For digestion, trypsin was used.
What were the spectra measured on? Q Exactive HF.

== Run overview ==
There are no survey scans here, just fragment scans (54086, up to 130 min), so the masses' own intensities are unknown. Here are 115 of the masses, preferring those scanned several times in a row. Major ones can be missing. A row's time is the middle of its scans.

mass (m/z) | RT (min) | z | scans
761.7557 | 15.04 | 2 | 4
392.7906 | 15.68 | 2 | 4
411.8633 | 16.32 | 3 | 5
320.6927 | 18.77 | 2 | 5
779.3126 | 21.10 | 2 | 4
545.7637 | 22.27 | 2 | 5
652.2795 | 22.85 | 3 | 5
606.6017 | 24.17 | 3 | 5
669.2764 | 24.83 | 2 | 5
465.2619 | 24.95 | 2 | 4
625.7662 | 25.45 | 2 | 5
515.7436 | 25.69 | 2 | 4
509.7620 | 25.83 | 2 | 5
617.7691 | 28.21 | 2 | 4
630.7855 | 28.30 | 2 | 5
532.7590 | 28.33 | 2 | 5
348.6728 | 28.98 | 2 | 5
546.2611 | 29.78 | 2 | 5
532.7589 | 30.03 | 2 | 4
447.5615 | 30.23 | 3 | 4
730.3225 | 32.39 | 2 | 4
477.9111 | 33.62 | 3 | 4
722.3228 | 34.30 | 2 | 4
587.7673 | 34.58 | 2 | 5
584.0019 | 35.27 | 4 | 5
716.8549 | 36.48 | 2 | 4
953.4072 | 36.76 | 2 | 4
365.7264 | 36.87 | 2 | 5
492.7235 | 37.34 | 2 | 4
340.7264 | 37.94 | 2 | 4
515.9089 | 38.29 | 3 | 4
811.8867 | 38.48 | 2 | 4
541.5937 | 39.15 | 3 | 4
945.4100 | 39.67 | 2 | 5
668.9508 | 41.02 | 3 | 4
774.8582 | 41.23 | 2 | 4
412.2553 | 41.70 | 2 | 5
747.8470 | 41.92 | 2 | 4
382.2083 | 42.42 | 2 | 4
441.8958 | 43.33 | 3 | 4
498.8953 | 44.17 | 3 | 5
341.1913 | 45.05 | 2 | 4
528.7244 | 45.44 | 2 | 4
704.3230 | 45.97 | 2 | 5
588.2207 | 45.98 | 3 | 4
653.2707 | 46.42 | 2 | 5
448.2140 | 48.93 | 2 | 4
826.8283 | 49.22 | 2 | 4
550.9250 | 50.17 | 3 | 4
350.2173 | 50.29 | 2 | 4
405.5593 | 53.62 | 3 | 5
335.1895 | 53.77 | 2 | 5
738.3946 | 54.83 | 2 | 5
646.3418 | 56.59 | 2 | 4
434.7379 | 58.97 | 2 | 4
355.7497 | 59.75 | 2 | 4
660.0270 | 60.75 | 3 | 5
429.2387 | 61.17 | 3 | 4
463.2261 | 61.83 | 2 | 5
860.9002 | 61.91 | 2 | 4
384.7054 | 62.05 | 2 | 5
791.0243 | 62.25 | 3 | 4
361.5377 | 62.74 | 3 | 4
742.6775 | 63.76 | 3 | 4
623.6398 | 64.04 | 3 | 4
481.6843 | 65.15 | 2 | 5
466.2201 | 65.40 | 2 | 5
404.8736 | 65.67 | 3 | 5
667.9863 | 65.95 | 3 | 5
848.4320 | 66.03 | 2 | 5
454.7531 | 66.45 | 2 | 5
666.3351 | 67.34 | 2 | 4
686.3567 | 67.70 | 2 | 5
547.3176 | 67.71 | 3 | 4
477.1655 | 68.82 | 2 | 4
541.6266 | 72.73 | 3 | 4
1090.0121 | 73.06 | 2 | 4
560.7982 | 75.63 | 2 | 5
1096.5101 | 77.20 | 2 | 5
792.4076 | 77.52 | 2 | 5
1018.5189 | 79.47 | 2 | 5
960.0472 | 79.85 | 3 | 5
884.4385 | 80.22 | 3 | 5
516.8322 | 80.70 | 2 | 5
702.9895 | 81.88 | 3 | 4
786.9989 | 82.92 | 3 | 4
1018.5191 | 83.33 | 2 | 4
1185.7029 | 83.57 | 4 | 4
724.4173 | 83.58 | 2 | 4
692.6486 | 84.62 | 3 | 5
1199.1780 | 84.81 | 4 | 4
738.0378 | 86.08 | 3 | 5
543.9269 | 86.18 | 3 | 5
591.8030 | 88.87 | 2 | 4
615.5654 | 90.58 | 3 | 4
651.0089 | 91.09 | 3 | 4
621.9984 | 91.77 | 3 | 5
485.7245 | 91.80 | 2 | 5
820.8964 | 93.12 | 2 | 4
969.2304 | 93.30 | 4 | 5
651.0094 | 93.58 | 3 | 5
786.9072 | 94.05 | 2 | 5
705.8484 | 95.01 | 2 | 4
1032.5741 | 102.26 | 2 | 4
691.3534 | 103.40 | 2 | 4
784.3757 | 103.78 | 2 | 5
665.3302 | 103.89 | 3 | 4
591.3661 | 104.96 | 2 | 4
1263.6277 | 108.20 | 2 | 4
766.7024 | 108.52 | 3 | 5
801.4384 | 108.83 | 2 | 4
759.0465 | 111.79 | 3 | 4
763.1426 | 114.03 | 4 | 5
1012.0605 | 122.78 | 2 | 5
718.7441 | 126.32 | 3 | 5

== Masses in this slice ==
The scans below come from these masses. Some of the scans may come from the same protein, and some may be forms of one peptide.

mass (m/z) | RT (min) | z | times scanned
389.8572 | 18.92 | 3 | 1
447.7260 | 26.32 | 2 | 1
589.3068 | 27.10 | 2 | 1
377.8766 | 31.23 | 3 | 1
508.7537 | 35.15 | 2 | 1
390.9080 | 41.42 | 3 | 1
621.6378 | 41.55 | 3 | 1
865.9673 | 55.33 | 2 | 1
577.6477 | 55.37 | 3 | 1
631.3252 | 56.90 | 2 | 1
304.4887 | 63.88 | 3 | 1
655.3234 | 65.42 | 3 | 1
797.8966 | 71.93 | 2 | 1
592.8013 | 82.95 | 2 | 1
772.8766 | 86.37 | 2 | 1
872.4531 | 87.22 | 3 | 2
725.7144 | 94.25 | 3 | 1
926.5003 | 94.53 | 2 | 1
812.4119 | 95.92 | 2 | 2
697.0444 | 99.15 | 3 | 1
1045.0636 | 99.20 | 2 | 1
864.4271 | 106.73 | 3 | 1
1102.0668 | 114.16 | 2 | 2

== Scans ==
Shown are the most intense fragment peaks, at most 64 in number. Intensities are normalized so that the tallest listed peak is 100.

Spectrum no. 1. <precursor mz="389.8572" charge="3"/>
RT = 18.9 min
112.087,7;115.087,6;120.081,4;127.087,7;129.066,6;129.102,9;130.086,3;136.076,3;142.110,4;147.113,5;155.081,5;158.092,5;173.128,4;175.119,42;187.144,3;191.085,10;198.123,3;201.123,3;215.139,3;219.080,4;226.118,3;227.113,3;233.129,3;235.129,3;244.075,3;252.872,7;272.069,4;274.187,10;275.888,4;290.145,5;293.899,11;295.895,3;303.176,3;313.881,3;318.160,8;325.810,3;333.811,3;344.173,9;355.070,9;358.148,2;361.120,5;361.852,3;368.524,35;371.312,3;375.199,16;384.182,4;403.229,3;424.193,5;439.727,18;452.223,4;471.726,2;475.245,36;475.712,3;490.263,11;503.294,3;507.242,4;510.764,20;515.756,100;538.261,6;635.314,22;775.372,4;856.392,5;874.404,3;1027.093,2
Fragment assignments: immonium R-NH3 (112.09), immonium Y (136.08), b2-CH4SO (155.08), y1-NH3 (158.09), y1 (175.12), a2 (191.09), b2 (219.08), b3-CH4SO (226.12), y5 2+ (318.16), prec-CH4SO 3+ (368.52), y3 (375.20), prec-NH3 3+ (384.18), b8-NH3 2+ (424.19), y7 2+ (439.73), y8 2+ (475.25), y9 2+ (510.76), y4 (538.26), y5 (635.31)
Shortlist:
* M[Oxidation]AASRPYAER, 99%

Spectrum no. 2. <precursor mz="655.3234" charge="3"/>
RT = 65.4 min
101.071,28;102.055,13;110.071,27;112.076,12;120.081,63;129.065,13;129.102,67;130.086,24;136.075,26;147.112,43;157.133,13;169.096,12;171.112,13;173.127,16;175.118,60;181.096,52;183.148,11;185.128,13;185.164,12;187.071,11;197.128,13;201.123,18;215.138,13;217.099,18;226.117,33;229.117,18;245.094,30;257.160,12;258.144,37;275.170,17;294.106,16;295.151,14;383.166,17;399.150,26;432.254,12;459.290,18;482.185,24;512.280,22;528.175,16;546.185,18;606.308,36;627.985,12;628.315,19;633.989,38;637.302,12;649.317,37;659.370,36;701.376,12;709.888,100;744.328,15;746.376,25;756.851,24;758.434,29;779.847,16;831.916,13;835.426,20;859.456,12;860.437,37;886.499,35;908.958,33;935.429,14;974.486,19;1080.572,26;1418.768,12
Fragment assignments: immonium Q (101.07), immonium E (102.06), immonium H (110.07), y1-H2O (129.10), y1-NH3 (130.09), y1 (147.11), internal AL-CO (157.13), internal LG (171.11), b2-CH4SO (181.10), internal AL (185.13), internal GE (187.07), a2 (217.10), internal PQ (226.12), b2 (245.09), y2-H2O (257.16), y2-NH3 (258.14), y2 (275.17), internal PGED (399.15), y4 (459.29), b5-CH4SO (482.19), y9 2+ (512.28), b5-H2O (528.18), b5 (546.19), y17 3+ (606.31), prec-CH4SO 3+ (633.99), prec-H2O 3+ (649.32), y6 (659.37), y13-NH3 2+ (701.38), y13 2+ (709.89), b14-H2O 2+ (744.33), y7 (758.43), b15-H2O 2+ (779.85), y15 2+ (831.92), y16 2+ (860.44), y8 (886.50), y17 2+ (908.96), y10 (1080.57), y13 (1418.77)
Shortlist:
* M[Oxidation]PGEDPQLGHQVAEALQK, 99%

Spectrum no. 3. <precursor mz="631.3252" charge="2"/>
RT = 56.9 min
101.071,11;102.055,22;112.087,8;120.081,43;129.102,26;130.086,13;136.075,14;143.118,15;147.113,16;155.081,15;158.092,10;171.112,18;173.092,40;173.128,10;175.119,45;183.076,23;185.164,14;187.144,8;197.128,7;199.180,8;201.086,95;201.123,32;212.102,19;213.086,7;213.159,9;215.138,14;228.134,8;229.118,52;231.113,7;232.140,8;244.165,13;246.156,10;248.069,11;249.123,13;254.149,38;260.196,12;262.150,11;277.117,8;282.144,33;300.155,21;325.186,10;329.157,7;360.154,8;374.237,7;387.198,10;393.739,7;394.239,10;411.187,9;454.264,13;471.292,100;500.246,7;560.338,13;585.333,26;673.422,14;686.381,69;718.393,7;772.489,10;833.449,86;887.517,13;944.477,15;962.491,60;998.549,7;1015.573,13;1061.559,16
Fragment assignments: -
Shortlist: not identified

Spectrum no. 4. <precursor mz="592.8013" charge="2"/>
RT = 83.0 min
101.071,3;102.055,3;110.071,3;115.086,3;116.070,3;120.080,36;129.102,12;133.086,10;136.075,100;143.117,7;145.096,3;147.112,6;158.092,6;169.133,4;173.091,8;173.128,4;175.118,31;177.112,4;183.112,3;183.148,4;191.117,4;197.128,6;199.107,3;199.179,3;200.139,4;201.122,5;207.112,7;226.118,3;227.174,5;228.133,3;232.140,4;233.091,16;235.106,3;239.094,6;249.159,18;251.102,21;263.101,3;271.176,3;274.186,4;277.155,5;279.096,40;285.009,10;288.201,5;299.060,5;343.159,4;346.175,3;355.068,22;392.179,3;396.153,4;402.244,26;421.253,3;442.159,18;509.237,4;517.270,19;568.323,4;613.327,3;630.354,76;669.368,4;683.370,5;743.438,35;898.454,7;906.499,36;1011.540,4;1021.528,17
Fragment assignments: immonium Y (136.08), y1-NH3 (158.09), y1 (175.12), internal IL-CO (199.18), internal NL-CO (200.14), internal IL (227.17), internal NL (228.13), internal YI-CO (249.16), a2 (251.10), y2-NH3 (271.18), internal YI (277.16), b2 (279.10), y2 (288.20), internal LDN (343.16), internal DYI (392.18), y3 (402.24), b3 (442.16), y4 (517.27), y5-NH3 (613.33), y5 (630.35), y6 (743.44), y7 (906.50), y8 (1021.53)
Shortlist:
* YDYILDNLR, 99%

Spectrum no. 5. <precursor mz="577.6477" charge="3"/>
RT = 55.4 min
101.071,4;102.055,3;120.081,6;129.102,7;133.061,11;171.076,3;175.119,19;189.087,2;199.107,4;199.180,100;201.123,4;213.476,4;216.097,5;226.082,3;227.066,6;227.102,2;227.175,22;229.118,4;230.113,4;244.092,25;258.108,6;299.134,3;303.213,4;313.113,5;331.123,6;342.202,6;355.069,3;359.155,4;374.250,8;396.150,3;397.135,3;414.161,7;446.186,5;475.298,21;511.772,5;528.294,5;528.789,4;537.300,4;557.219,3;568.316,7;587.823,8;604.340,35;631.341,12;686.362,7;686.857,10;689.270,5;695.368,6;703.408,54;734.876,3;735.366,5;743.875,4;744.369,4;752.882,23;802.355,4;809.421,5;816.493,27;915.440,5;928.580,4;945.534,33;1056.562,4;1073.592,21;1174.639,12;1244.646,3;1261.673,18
Fragment assignments: immonium Q (101.07), immonium E (102.06), internal ST-H2O (171.08), y1 (175.12), internal ST (189.09), a2 (199.18), internal ID-CO (201.12), internal QS (216.10), b2 (227.18), internal ID (229.12), internal TQ (230.11), internal DQ (244.09), internal QE (258.11), y2 (303.21), internal DQS-H2O (313.11), internal DQS (331.12), b3 (342.20), internal TQE (359.16), y3 (374.25), internal STQE (446.19), y4 (475.30), y9-H2O 2+ (528.29), y9-NH3 2+ (528.79), y9 2+ (537.30), y10 2+ (587.82), y5 (604.34), y11 2+ (631.34), y12-H2O 2+ (686.36), y12-NH3 2+ (686.86), y12 2+ (695.37), y6 (703.41), y13-H2O 2+ (743.88), y13-NH3 2+ (744.37), y13 2+ (752.88), y14 2+ (809.42), y7 (816.49), b8 (915.44), y8 (945.53), y9-NH3 (1056.56), y9 (1073.59), y10 (1174.64), y11-NH3 (1244.65), y11 (1261.67)
Shortlist:
* LIDQSTQEIVETAKR, 99%

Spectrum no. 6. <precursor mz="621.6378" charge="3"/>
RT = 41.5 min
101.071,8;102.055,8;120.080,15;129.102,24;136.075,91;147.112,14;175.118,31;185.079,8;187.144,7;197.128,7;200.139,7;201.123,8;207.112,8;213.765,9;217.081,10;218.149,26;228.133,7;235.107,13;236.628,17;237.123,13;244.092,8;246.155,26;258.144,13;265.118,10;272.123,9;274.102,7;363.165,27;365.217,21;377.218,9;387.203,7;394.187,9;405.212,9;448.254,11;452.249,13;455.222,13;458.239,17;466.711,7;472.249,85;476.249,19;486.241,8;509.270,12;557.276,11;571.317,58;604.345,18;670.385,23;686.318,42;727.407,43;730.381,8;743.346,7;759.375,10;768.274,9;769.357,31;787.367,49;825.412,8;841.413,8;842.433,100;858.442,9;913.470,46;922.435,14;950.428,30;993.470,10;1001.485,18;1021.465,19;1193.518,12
Fragment assignments: immonium Q (101.07), immonium E (102.06), immonium Y (136.08), y1 (175.12), internal VP (197.13), b4-NH3 2+ (235.11), y4 2+ (236.63), internal TY-CO (237.12), internal AN[Deamidated]G (244.09), y2 (246.16), internal TY (265.12), internal N[Deamidated]GV (272.12), b7 2+ (394.19), y4-NH3 (455.22), b8-H2O 2+ (466.71), y4 (472.25), b4 (486.24), b5 (557.28), y5 (571.32), y6 (670.39), b6 (686.32), y7 (727.41), a7 (759.38), b7-H2O (769.36), b7 (787.37), y8-NH3 (825.41), y8 (842.43), y9 (913.47), a8 (922.44), b8 (950.43), a9 (993.47), b9 (1021.47), b11 (1193.52)
Shortlist:
* SRNQAETYAN[Deamidated]GVVPEAR, 99%

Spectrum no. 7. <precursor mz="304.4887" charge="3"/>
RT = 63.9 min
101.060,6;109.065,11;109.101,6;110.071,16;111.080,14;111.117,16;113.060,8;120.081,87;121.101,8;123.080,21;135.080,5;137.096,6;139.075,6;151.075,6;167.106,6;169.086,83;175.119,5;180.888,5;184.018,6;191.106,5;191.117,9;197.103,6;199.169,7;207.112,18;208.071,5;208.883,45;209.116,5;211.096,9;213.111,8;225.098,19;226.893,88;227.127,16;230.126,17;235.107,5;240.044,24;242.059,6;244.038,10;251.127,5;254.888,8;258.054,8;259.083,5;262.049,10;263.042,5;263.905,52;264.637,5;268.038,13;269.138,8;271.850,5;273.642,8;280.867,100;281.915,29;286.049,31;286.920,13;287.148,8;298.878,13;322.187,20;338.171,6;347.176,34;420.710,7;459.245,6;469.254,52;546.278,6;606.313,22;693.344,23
Fragment assignments: immonium H (110.07), immonium F (120.08), a2 (191.12), y2 (322.19), y5-H2O 2+ (338.17), y5 2+ (347.18), y6 2+ (420.71), y3 (469.25), y4 (606.31), y5 (693.34)
Shortlist:
* AFSHFRF, 99%

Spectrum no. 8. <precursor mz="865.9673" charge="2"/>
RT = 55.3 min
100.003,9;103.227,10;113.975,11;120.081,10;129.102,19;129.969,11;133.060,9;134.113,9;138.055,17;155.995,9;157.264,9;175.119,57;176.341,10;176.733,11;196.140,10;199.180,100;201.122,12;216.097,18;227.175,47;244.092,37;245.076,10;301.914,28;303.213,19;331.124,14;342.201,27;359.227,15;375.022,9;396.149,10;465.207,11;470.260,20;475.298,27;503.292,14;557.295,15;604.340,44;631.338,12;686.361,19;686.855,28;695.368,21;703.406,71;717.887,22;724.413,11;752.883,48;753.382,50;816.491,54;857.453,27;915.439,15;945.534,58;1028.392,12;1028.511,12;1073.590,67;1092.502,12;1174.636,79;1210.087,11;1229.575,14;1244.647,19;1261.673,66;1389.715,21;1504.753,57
The same neutral mass as scan 5, in a different charge state and at about the same time. Shared peaks include that scan's y7, y8, y9, y10, y11, y11 2+, y12 2+ and y13 2+.
Fragment assignments: y1 (175.12), a2 (199.18), internal QS (216.10), b2 (227.18), internal DQ (244.09), y2 (303.21), internal DQS (331.12), b3 (342.20), b4 (470.26), y4 (475.30), b5 (557.30), y5 (604.34), y11 2+ (631.34), y12-H2O 2+ (686.36), y12-NH3 2+ (686.86), y12 2+ (695.37), y6 (703.41), y13 2+ (752.88), y13 2+ isotope (753.38), y7 (816.49), prec-NH3 2+ (857.45), b8 (915.44), y8 (945.53), y9 (1073.59), y10 (1174.64), y11-NH3 (1244.65), y11 (1261.67), y12 (1389.72), y13 (1504.75)
Shortlist:
* LIDQSTQEIVETAKR, 99%

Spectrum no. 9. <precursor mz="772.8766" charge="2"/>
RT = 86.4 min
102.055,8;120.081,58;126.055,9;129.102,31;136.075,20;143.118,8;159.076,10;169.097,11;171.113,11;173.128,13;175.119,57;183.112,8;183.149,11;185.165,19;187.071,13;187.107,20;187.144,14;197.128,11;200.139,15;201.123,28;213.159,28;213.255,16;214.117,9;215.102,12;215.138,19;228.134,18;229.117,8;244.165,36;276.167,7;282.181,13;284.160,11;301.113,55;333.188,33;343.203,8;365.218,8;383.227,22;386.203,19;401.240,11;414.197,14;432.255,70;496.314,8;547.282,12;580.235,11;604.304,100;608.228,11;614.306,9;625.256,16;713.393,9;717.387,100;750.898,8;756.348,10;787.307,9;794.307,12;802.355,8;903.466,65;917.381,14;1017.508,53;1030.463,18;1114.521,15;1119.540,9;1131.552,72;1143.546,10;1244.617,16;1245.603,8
Fragment assignments: internal LG-CO (143.12), a2 (159.08), internal LG (171.11), y1 (175.12), b2 (187.07), internal DV-CO (187.11), internal NL-CO (200.14), internal DV (215.10), internal NL (228.13), y2 (276.17), b3 (301.11), y3 (333.19), a4 (386.20), b4 (414.20), y4 (432.26), y5 (547.28), y6 (604.30), y11-NH3 2+ (614.31), b6-NH3 (625.26), y7 (717.39), y8 (903.47), y9 (1017.51), y10-NH3 (1114.52), y10 (1131.55)
Shortlist:
* ADNLNNWLGDVGTR, 75%

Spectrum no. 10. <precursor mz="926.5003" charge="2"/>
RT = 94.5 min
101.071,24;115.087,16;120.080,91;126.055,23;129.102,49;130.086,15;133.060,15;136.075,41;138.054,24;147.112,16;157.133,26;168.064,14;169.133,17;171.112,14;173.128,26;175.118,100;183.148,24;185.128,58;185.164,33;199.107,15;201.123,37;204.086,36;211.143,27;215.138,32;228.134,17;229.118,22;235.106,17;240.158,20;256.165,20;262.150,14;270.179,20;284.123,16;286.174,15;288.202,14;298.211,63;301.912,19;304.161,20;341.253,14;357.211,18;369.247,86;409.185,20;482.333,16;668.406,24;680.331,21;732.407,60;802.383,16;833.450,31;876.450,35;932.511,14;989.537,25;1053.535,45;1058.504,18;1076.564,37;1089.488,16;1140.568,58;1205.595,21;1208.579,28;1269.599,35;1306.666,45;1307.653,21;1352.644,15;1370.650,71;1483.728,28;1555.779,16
Fragment assignments: immonium Y (136.08), a2 (157.13), internal TP-CO (171.11), y1 (175.12), internal PL-CO (183.15), b2 (185.13), internal TP (199.11), internal PL (211.14), internal LT (215.14), y2 (262.15), internal ALT (286.17), b3 (298.21), a4 (341.25), b4 (369.25), y3 (409.19), b5 (482.33), y6-CH4SO (668.41), y6 (732.41), y7 (833.45), y8-CH4SO (932.51), y9-CH4SO (989.54), y9 (1053.54), y10-CH4SO (1076.56), y10 (1140.57), y11 (1269.60), y12-CH4SO (1306.67), y12-H2O (1352.64), y12 (1370.65), y13 (1483.73)
Shortlist:
* AIIALTESGYTPLIM[Oxidation]SR, 99%

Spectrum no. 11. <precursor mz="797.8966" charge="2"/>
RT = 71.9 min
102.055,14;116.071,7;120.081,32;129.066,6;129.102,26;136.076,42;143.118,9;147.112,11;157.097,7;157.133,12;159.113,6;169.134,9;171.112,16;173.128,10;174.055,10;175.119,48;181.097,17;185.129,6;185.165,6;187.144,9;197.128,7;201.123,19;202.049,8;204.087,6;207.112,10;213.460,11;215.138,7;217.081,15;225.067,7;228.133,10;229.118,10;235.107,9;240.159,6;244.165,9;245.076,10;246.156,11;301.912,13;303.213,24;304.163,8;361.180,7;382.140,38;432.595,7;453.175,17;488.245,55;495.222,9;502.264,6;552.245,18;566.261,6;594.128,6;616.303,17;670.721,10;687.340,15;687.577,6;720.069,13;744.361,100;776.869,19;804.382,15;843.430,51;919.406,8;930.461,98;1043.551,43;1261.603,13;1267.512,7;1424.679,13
Fragment assignments: immonium E (102.06), internal GA (129.07), internal VG-CO (129.10), immonium Y (136.08), a2 (143.12), internal VG (157.10), b2 (171.11), internal LS-CO (173.13), y1 (175.12), internal LS (201.12), internal AY-CO (207.11), internal SE (217.08), internal VGA (228.13), internal AY (235.11), y2 (304.16), internal YW[Dioxidation] (382.14), internal AYW[Dioxidation] (453.18), y4 (488.25), internal YW[Dioxidation]L (495.22), b4 (552.25), internal AYW[Dioxidation]L (566.26), y5 (616.30), y6 (687.34), y7 (744.36), y8 (843.43), y9 (930.46), y10 (1043.55), y11 (1261.60), y12 (1424.68)
Shortlist:
* VAYW[Dioxidation]LSVGAQPSER, 90%

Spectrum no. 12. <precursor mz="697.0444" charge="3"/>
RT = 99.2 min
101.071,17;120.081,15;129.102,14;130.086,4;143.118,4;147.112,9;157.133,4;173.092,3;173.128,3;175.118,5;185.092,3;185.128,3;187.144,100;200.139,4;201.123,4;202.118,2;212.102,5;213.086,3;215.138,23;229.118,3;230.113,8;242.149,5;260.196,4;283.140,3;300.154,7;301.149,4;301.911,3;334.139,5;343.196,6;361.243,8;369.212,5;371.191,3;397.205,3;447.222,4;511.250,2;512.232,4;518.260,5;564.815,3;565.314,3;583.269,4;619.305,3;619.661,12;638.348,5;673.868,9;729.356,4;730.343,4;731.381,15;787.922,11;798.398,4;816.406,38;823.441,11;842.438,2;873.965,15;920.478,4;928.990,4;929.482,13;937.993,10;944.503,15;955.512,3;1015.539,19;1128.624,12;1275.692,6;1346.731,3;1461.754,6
Fragment assignments: immonium Q (101.07), immonium F (120.08), y1-H2O (129.10), y1-NH3 (130.09), y1 (147.11), internal AI-CO (157.13), internal TA (173.09), internal AI (185.13), a2 (187.14), internal AK (200.14), internal ID-CO (201.12), internal QT-CO (202.12), internal PN (212.10), b2 (215.14), internal ID (229.12), internal QT (230.11), internal LQ (242.15), y2 (260.20), internal QTA-H2O (283.14), internal AID (300.15), internal QTA (301.15), internal DAF (334.14), b3 (343.20), y3 (361.24), internal AIDA (371.19), internal IDAF (447.22), y10 2+ (564.82), y10 2+ isotope (565.31), y11 2+ (638.35), y12 2+ (673.87), y13 2+ (731.38), y14 2+ (787.92), y7-H2O (798.40), y7 (816.41), y15 2+ (823.44), y16 2+ (873.97), y17-H2O 2+ (928.99), y17-NH3 2+ (929.48), y17 2+ (937.99), y8 (944.50), y9 (1015.54), y10 (1128.62), y11 (1275.69), y12 (1346.73), y13 (1461.75)
Shortlist:
* TLQTAIDAFLAKPNDETLK, 99%

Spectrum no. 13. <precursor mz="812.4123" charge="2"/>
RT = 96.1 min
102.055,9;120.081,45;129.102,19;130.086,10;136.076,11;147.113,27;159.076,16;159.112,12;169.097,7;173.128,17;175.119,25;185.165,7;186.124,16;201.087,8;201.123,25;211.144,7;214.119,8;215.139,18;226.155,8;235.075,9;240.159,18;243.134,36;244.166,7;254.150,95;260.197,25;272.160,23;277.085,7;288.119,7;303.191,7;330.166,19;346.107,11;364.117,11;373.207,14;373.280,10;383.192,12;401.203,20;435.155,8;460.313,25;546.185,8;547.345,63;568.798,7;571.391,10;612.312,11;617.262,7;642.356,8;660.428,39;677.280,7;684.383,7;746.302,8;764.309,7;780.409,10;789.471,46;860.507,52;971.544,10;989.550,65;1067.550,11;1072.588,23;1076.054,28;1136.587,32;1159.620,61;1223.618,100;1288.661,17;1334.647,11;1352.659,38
Fragment assignments: immonium E (102.06), y1-H2O (129.10), y1-NH3 (130.09), y1 (147.11), b2 (159.08), internal SL-CO (173.13), internal EA (201.09), internal SL (201.12), internal LE-CO (215.14), internal SM[Oxidation] (235.08), internal LE (243.13), a3 (244.17), b3-H2O (254.15), y2 (260.20), b3 (272.16), internal M[Oxidation]E (277.09), internal SLE (330.17), internal ESM[Oxidation]-H2O (346.11), internal ESM[Oxidation] (364.12), a4 (373.21), y3 (373.28), b4-H2O (383.19), b4 (401.20), internal SM[Oxidation]EA (435.16), y4 (460.31), y5 (547.35), y10 2+ (568.80), y11 2+ (612.31), b6-H2O (617.26), y6 (660.43), b7-H2O (746.30), b7 (764.31), prec-CH4SO 2+ (780.41), y7 (789.47), y8 (860.51), y9-H2O (971.54), y9 (989.55), y10-CH4SO (1072.59), y10 (1136.59), y11-CH4SO (1159.62), y11 (1223.62), y12-CH4SO (1288.66), y12-H2O (1334.65), y12 (1352.66)
Shortlist:
* ASLESM[Oxidation]EAEISSLLK, 99%

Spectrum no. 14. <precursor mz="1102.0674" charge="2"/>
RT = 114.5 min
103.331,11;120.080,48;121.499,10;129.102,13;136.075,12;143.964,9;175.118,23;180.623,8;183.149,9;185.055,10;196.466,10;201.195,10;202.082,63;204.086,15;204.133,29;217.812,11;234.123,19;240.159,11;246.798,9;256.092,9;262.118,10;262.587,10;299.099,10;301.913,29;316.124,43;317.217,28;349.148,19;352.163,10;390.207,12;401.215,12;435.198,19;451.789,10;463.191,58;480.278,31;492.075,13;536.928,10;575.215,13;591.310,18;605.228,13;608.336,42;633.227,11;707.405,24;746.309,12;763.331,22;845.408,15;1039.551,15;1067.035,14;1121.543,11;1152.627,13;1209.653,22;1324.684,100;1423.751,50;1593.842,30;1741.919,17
Fragment assignments: immonium F (120.08), y1-H2O (129.10), immonium Y (136.08), b2-NH3 (185.06), b2 (202.08), y2 (204.13), internal NF-CO (234.12), internal NF (262.12), b3-NH3 (299.10), b3 (316.12), y3 (317.22), internal SNF (349.15), internal FFG (352.16), a4 (435.20), b4 (463.19), y4 (480.28), y5-NH3 (591.31), y5 (608.34), y6 (707.41), b7-NH3 (763.33), y9 (1039.55), y10 (1152.63), y11 (1209.65), y12 (1324.68), y13 (1423.75), y15 (1593.84)
Shortlist:
* NSNFFGLVDGLNFAVQYLGK, 99%

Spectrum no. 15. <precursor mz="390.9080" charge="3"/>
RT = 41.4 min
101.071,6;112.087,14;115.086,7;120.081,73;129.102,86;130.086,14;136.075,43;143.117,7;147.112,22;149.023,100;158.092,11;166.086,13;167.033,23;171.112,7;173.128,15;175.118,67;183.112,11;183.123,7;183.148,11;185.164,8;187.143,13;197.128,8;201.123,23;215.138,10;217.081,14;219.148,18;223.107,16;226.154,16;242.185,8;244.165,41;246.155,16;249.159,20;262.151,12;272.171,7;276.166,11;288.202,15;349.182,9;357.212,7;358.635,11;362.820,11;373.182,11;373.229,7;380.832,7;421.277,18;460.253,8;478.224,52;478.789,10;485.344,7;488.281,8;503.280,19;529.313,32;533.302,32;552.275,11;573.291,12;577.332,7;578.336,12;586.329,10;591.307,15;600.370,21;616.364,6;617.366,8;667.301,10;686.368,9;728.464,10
Fragment assignments: y1-H2O (129.10), y1-NH3 (130.09), y1 (147.11), a2 (187.14), b2-H2O (197.13), b2 (215.14), y2-H2O (226.15), y2 (244.17), y7 2+ (421.28), y8 2+ (478.79), y4 (485.34), y9 2+ (529.31), y5 (600.37), b6 (686.37), y6 (728.46)
Shortlist:
* ITDLKDLKPK, 99%

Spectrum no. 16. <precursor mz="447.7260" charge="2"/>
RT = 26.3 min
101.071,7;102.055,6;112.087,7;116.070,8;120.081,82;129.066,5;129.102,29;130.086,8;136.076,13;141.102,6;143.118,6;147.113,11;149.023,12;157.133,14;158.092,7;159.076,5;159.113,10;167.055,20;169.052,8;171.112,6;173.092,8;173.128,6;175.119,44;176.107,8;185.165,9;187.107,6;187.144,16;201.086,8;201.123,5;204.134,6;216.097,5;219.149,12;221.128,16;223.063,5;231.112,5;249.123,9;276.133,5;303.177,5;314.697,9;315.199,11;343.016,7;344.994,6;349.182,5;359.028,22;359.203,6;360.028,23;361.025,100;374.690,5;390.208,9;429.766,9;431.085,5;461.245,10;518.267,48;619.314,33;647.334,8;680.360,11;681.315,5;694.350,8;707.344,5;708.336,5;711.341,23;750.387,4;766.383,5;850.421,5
Fragment assignments: a2 (101.07), immonium R-NH3 (112.09), immonium F (120.08), b2 (129.07), y1-NH3 (158.09), y1 (175.12), internal GAS (216.10), b3 (276.13), y3 (303.18), y8-H2O 2+ (374.69), y4 (390.21), y5 (461.25), y6 (518.27), y7 (619.31), y8 (766.38)
Shortlist:
* GAFTGASAGR, 99%

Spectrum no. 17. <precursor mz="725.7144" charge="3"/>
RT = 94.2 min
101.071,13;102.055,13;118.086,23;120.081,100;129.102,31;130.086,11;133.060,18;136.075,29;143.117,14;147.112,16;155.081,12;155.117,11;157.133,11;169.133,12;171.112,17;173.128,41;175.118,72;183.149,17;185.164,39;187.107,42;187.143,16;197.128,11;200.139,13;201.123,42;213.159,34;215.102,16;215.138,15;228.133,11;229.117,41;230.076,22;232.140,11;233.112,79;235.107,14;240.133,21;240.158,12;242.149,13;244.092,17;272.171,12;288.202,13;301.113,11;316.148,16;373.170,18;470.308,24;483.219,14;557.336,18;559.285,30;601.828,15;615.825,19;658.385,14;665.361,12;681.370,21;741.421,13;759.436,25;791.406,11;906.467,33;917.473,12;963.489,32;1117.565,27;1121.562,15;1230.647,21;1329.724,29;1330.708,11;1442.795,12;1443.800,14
Fragment assignments: immonium Q (101.07), y1 (118.09), b2-NH3 2+ (120.08), y2-H2O (215.10), y2 (233.11), internal DQG (301.11), internal SLD (316.15), internal GSLD (373.17), b4 (470.31), b5 (557.34), b11 2+ (559.29), b12 2+ (615.83), b6 (658.39), b13 2+ (665.36), b7-H2O (741.42), b7 (759.44), b8 (906.47), b9 (963.49), b11 (1117.57), b12 (1230.65), b13 (1329.72), b14 (1442.80), b14 isotope (1443.80)
Shortlist:
* RVTLSTTM[Oxidation]GPGLVIDQGSLDV, 99%

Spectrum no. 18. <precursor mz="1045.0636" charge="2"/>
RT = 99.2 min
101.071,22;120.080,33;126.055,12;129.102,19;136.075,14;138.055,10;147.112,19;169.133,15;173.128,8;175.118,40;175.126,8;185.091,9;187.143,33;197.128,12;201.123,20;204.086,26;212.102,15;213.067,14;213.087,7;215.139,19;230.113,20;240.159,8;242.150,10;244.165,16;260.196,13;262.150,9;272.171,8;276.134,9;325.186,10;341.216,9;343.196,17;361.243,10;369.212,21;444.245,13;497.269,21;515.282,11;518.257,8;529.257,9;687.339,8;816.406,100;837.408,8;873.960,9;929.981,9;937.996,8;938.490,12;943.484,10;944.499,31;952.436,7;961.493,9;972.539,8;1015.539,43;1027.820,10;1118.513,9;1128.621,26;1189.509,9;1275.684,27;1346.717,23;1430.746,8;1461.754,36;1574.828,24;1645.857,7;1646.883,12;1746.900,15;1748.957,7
The same neutral mass as scan 12, at another charge and at about the same time. The peaks in common include scan 12's y8, y9, y10, y11, y12, y13, y16 2+ and y17 2+.
Fragment assignments: immonium Q (101.07), immonium F (120.08), y1-H2O (129.10), y1 (147.11), a2 (187.14), b2-H2O (197.13), internal PN (212.10), b2 (215.14), internal QT (230.11), internal LQ (242.15), y2 (260.20), b3-H2O (325.19), b3 (343.20), y3 (361.24), b4 (444.25), b5-H2O (497.27), b5 (515.28), y7 (816.41), y16 2+ (873.96), y17 2+ (938.00), y17 2+ isotope (938.49), b9-H2O (943.48), y8 (944.50), b9 (961.49), y9 (1015.54), y10 (1128.62), y11 (1275.68), y12 (1346.72), y13 (1461.75), y14 (1574.83), y15 (1645.86), y16 (1746.90)
Shortlist:
* TLQTAIDAFLAKPNDETLK, 99%

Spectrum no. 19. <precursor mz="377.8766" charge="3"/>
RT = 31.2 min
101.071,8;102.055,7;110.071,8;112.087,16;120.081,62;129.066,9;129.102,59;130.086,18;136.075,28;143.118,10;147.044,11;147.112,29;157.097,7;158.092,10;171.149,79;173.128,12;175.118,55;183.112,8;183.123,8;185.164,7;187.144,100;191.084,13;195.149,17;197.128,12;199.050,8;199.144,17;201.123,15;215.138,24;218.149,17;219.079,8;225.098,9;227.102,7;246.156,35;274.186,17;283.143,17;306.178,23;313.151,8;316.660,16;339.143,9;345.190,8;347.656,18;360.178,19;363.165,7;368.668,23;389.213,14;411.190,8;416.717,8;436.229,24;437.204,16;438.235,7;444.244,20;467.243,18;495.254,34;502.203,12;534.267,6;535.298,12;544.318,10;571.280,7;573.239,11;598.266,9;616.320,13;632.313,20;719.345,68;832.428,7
Fragment assignments: immonium H (110.07), y1-H2O (129.10), y1-NH3 (130.09), immonium Y (136.08), y1 (147.11), a2 (171.15), b2 (199.14), y2-NH3 (201.12), y2 (218.15), y6 2+ (316.66), internal SHGG (339.14), y7 2+ (360.18), y8 2+ (416.72), y4 (438.24), y9 2+ (467.24), y5 (495.25), y6 (632.31), y7 (719.35), y8 (832.43)
Shortlist:
* VVTISHGGYAK, 99%

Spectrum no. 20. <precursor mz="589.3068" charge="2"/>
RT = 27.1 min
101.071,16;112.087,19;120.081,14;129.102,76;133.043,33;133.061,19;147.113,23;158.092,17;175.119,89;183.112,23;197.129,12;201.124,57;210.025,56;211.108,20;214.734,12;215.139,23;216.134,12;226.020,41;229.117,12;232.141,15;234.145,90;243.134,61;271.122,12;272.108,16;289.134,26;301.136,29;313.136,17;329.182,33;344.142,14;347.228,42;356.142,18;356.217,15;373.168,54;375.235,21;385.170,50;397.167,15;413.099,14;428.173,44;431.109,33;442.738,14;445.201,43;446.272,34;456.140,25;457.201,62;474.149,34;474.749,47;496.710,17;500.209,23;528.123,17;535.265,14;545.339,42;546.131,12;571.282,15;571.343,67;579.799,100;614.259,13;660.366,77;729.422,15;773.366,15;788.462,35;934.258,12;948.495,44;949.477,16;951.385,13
Fragment assignments: immonium R-NH3 (112.09), immonium C(cam) (133.04), y1-NH3 (158.09), y1 (175.12), a2 (201.12), b2-H2O (211.11), b2 (229.12), y3 (375.24), y4 (446.27), y8 2+ (474.75), y5 (545.34), prec-H2O 2+ (579.80), b5-H2O (614.26), y6 (660.37), y7 (788.46), y8 (948.50)
Shortlist:
* EVC[Carbamidomethyl]KDVAVTR at M+1, 99%

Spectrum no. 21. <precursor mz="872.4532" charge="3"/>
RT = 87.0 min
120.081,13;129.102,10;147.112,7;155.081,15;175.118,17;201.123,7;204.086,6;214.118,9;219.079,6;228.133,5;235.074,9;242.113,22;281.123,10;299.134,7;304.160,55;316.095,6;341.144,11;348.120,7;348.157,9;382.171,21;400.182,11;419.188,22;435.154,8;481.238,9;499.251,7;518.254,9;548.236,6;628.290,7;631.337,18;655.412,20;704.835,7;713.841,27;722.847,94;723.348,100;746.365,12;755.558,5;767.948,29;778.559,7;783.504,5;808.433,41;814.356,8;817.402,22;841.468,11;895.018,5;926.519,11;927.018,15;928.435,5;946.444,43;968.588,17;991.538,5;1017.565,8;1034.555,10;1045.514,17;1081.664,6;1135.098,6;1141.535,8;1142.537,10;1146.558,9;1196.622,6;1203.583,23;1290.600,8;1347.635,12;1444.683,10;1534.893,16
Fragment assignments: y1-H2O (129.10), y1 (147.11), b2 (201.12), b3 (348.16), b5 (548.24), y7 (655.41), y15 2+ (767.95), y8 (783.50), y16 2+ (841.47), y18 2+ (926.52), y18 2+ isotope (927.02), y10 (968.59), y20 2+ (1034.56), y11 (1081.66), y15 (1534.89)
Shortlist:
* LSM[Oxidation]AESEGLM[Oxidation]PQDLINAKPVAAAVK, 99%

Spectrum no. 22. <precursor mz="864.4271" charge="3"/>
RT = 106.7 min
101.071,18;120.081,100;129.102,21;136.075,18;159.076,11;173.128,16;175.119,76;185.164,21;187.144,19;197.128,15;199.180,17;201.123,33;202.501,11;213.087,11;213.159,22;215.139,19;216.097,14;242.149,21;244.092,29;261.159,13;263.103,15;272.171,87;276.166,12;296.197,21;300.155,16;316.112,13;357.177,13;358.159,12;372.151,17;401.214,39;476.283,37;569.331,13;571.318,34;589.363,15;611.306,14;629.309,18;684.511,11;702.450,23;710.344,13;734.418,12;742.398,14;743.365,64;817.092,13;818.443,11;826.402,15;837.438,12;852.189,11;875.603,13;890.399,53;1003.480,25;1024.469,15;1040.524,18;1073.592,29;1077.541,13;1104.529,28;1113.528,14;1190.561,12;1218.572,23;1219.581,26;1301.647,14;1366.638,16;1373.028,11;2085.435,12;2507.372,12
Fragment assignments: immonium Q (101.07), immonium F (120.08), a2 (173.13), y1 (175.12), internal TI-CO (187.14), internal TI-H2O (197.13), b2 (201.12), internal TI (215.14), internal NT (216.10), internal QI (242.15), internal DQ (244.09), internal IF (261.16), y2 (272.17), b3-H2O (296.20), internal DAI (300.16), internal EDA (316.11), internal DQI (357.18), internal IED (358.16), internal GADQ (372.15), y3 (401.21), y5 (571.32), b6-H2O (611.31), b6 (629.31), b7 (742.40), y7 (743.37), y8-CH4SO (826.40), y8 (890.40), y9 (1003.48), y10 (1104.53), b11 (1113.53), y11 (1218.57), y11 isotope (1219.58), y12-CH4SO (1301.65)
Shortlist:
* VTIEDAIGADQIFNTLM[Oxidation]GDAVEPR, 99%

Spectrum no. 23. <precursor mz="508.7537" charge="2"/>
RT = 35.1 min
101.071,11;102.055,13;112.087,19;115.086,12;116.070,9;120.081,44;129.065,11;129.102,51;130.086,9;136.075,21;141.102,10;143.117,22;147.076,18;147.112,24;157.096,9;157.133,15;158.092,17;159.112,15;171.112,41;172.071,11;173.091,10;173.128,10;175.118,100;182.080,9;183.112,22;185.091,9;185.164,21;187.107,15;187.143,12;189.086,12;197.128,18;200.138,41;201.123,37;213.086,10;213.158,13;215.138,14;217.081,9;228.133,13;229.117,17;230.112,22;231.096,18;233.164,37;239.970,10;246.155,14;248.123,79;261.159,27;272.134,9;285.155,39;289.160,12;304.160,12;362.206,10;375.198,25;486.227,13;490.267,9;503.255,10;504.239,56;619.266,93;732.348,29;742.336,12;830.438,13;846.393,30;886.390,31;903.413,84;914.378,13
Fragment assignments: immonium E (102.06), immonium R-NH3 (112.09), a2 (143.12), y1-NH3 (158.09), b2 (171.11), internal GN (172.07), y1 (175.12), internal NL-CO (200.14), internal LD-CO (201.12), internal NL (228.13), internal LD (229.12), b3 (285.16), y2 (304.16), y3 (375.20), y4-H2O (486.23), y4 (504.24), y5 (619.27), y6 (732.35), y7 (846.39), y8-NH3 (886.39), y8 (903.41)
Shortlist:
* LGNLDEAER, 99%

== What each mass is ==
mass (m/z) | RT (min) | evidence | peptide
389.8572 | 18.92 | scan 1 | M[Oxidation]AASRPYAER
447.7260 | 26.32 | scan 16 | GAFTGASAGR
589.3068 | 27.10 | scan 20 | EVC[Carbamidomethyl]KDVAVTR at M+1
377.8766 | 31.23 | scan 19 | VVTISHGGYAK
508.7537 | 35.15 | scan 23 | LGNLDEAER
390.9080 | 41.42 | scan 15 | ITDLKDLKPK
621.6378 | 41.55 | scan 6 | SRNQAETYAN[Deamidated]GVVPEAR
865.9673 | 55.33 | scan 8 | LIDQSTQEIVETAKR
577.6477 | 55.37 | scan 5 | LIDQSTQEIVETAKR
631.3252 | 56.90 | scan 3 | no label
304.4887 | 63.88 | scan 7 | AFSHFRF
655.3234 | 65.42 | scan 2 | M[Oxidation]PGEDPQLGHQVAEALQK
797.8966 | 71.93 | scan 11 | VAYW[Dioxidation]LSVGAQPSER
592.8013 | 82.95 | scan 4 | YDYILDNLR
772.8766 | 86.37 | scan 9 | ADNLNNWLGDVGTR (uncertain)
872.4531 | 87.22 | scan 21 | LSM[Oxidation]AESEGLM[Oxidation]PQDLINAKPVAAAVK
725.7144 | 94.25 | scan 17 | RVTLSTTM[Oxidation]GPGLVIDQGSLDV
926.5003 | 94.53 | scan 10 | AIIALTESGYTPLIM[Oxidation]SR
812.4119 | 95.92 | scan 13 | ASLESM[Oxidation]EAEISSLLK
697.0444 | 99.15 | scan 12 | TLQTAIDAFLAKPNDETLK
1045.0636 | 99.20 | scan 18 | TLQTAIDAFLAKPNDETLK
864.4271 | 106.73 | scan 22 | VTIEDAIGADQIFNTLM[Oxidation]GDAVEPR
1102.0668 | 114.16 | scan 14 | NSNFFGLVDGLNFAVQYLGK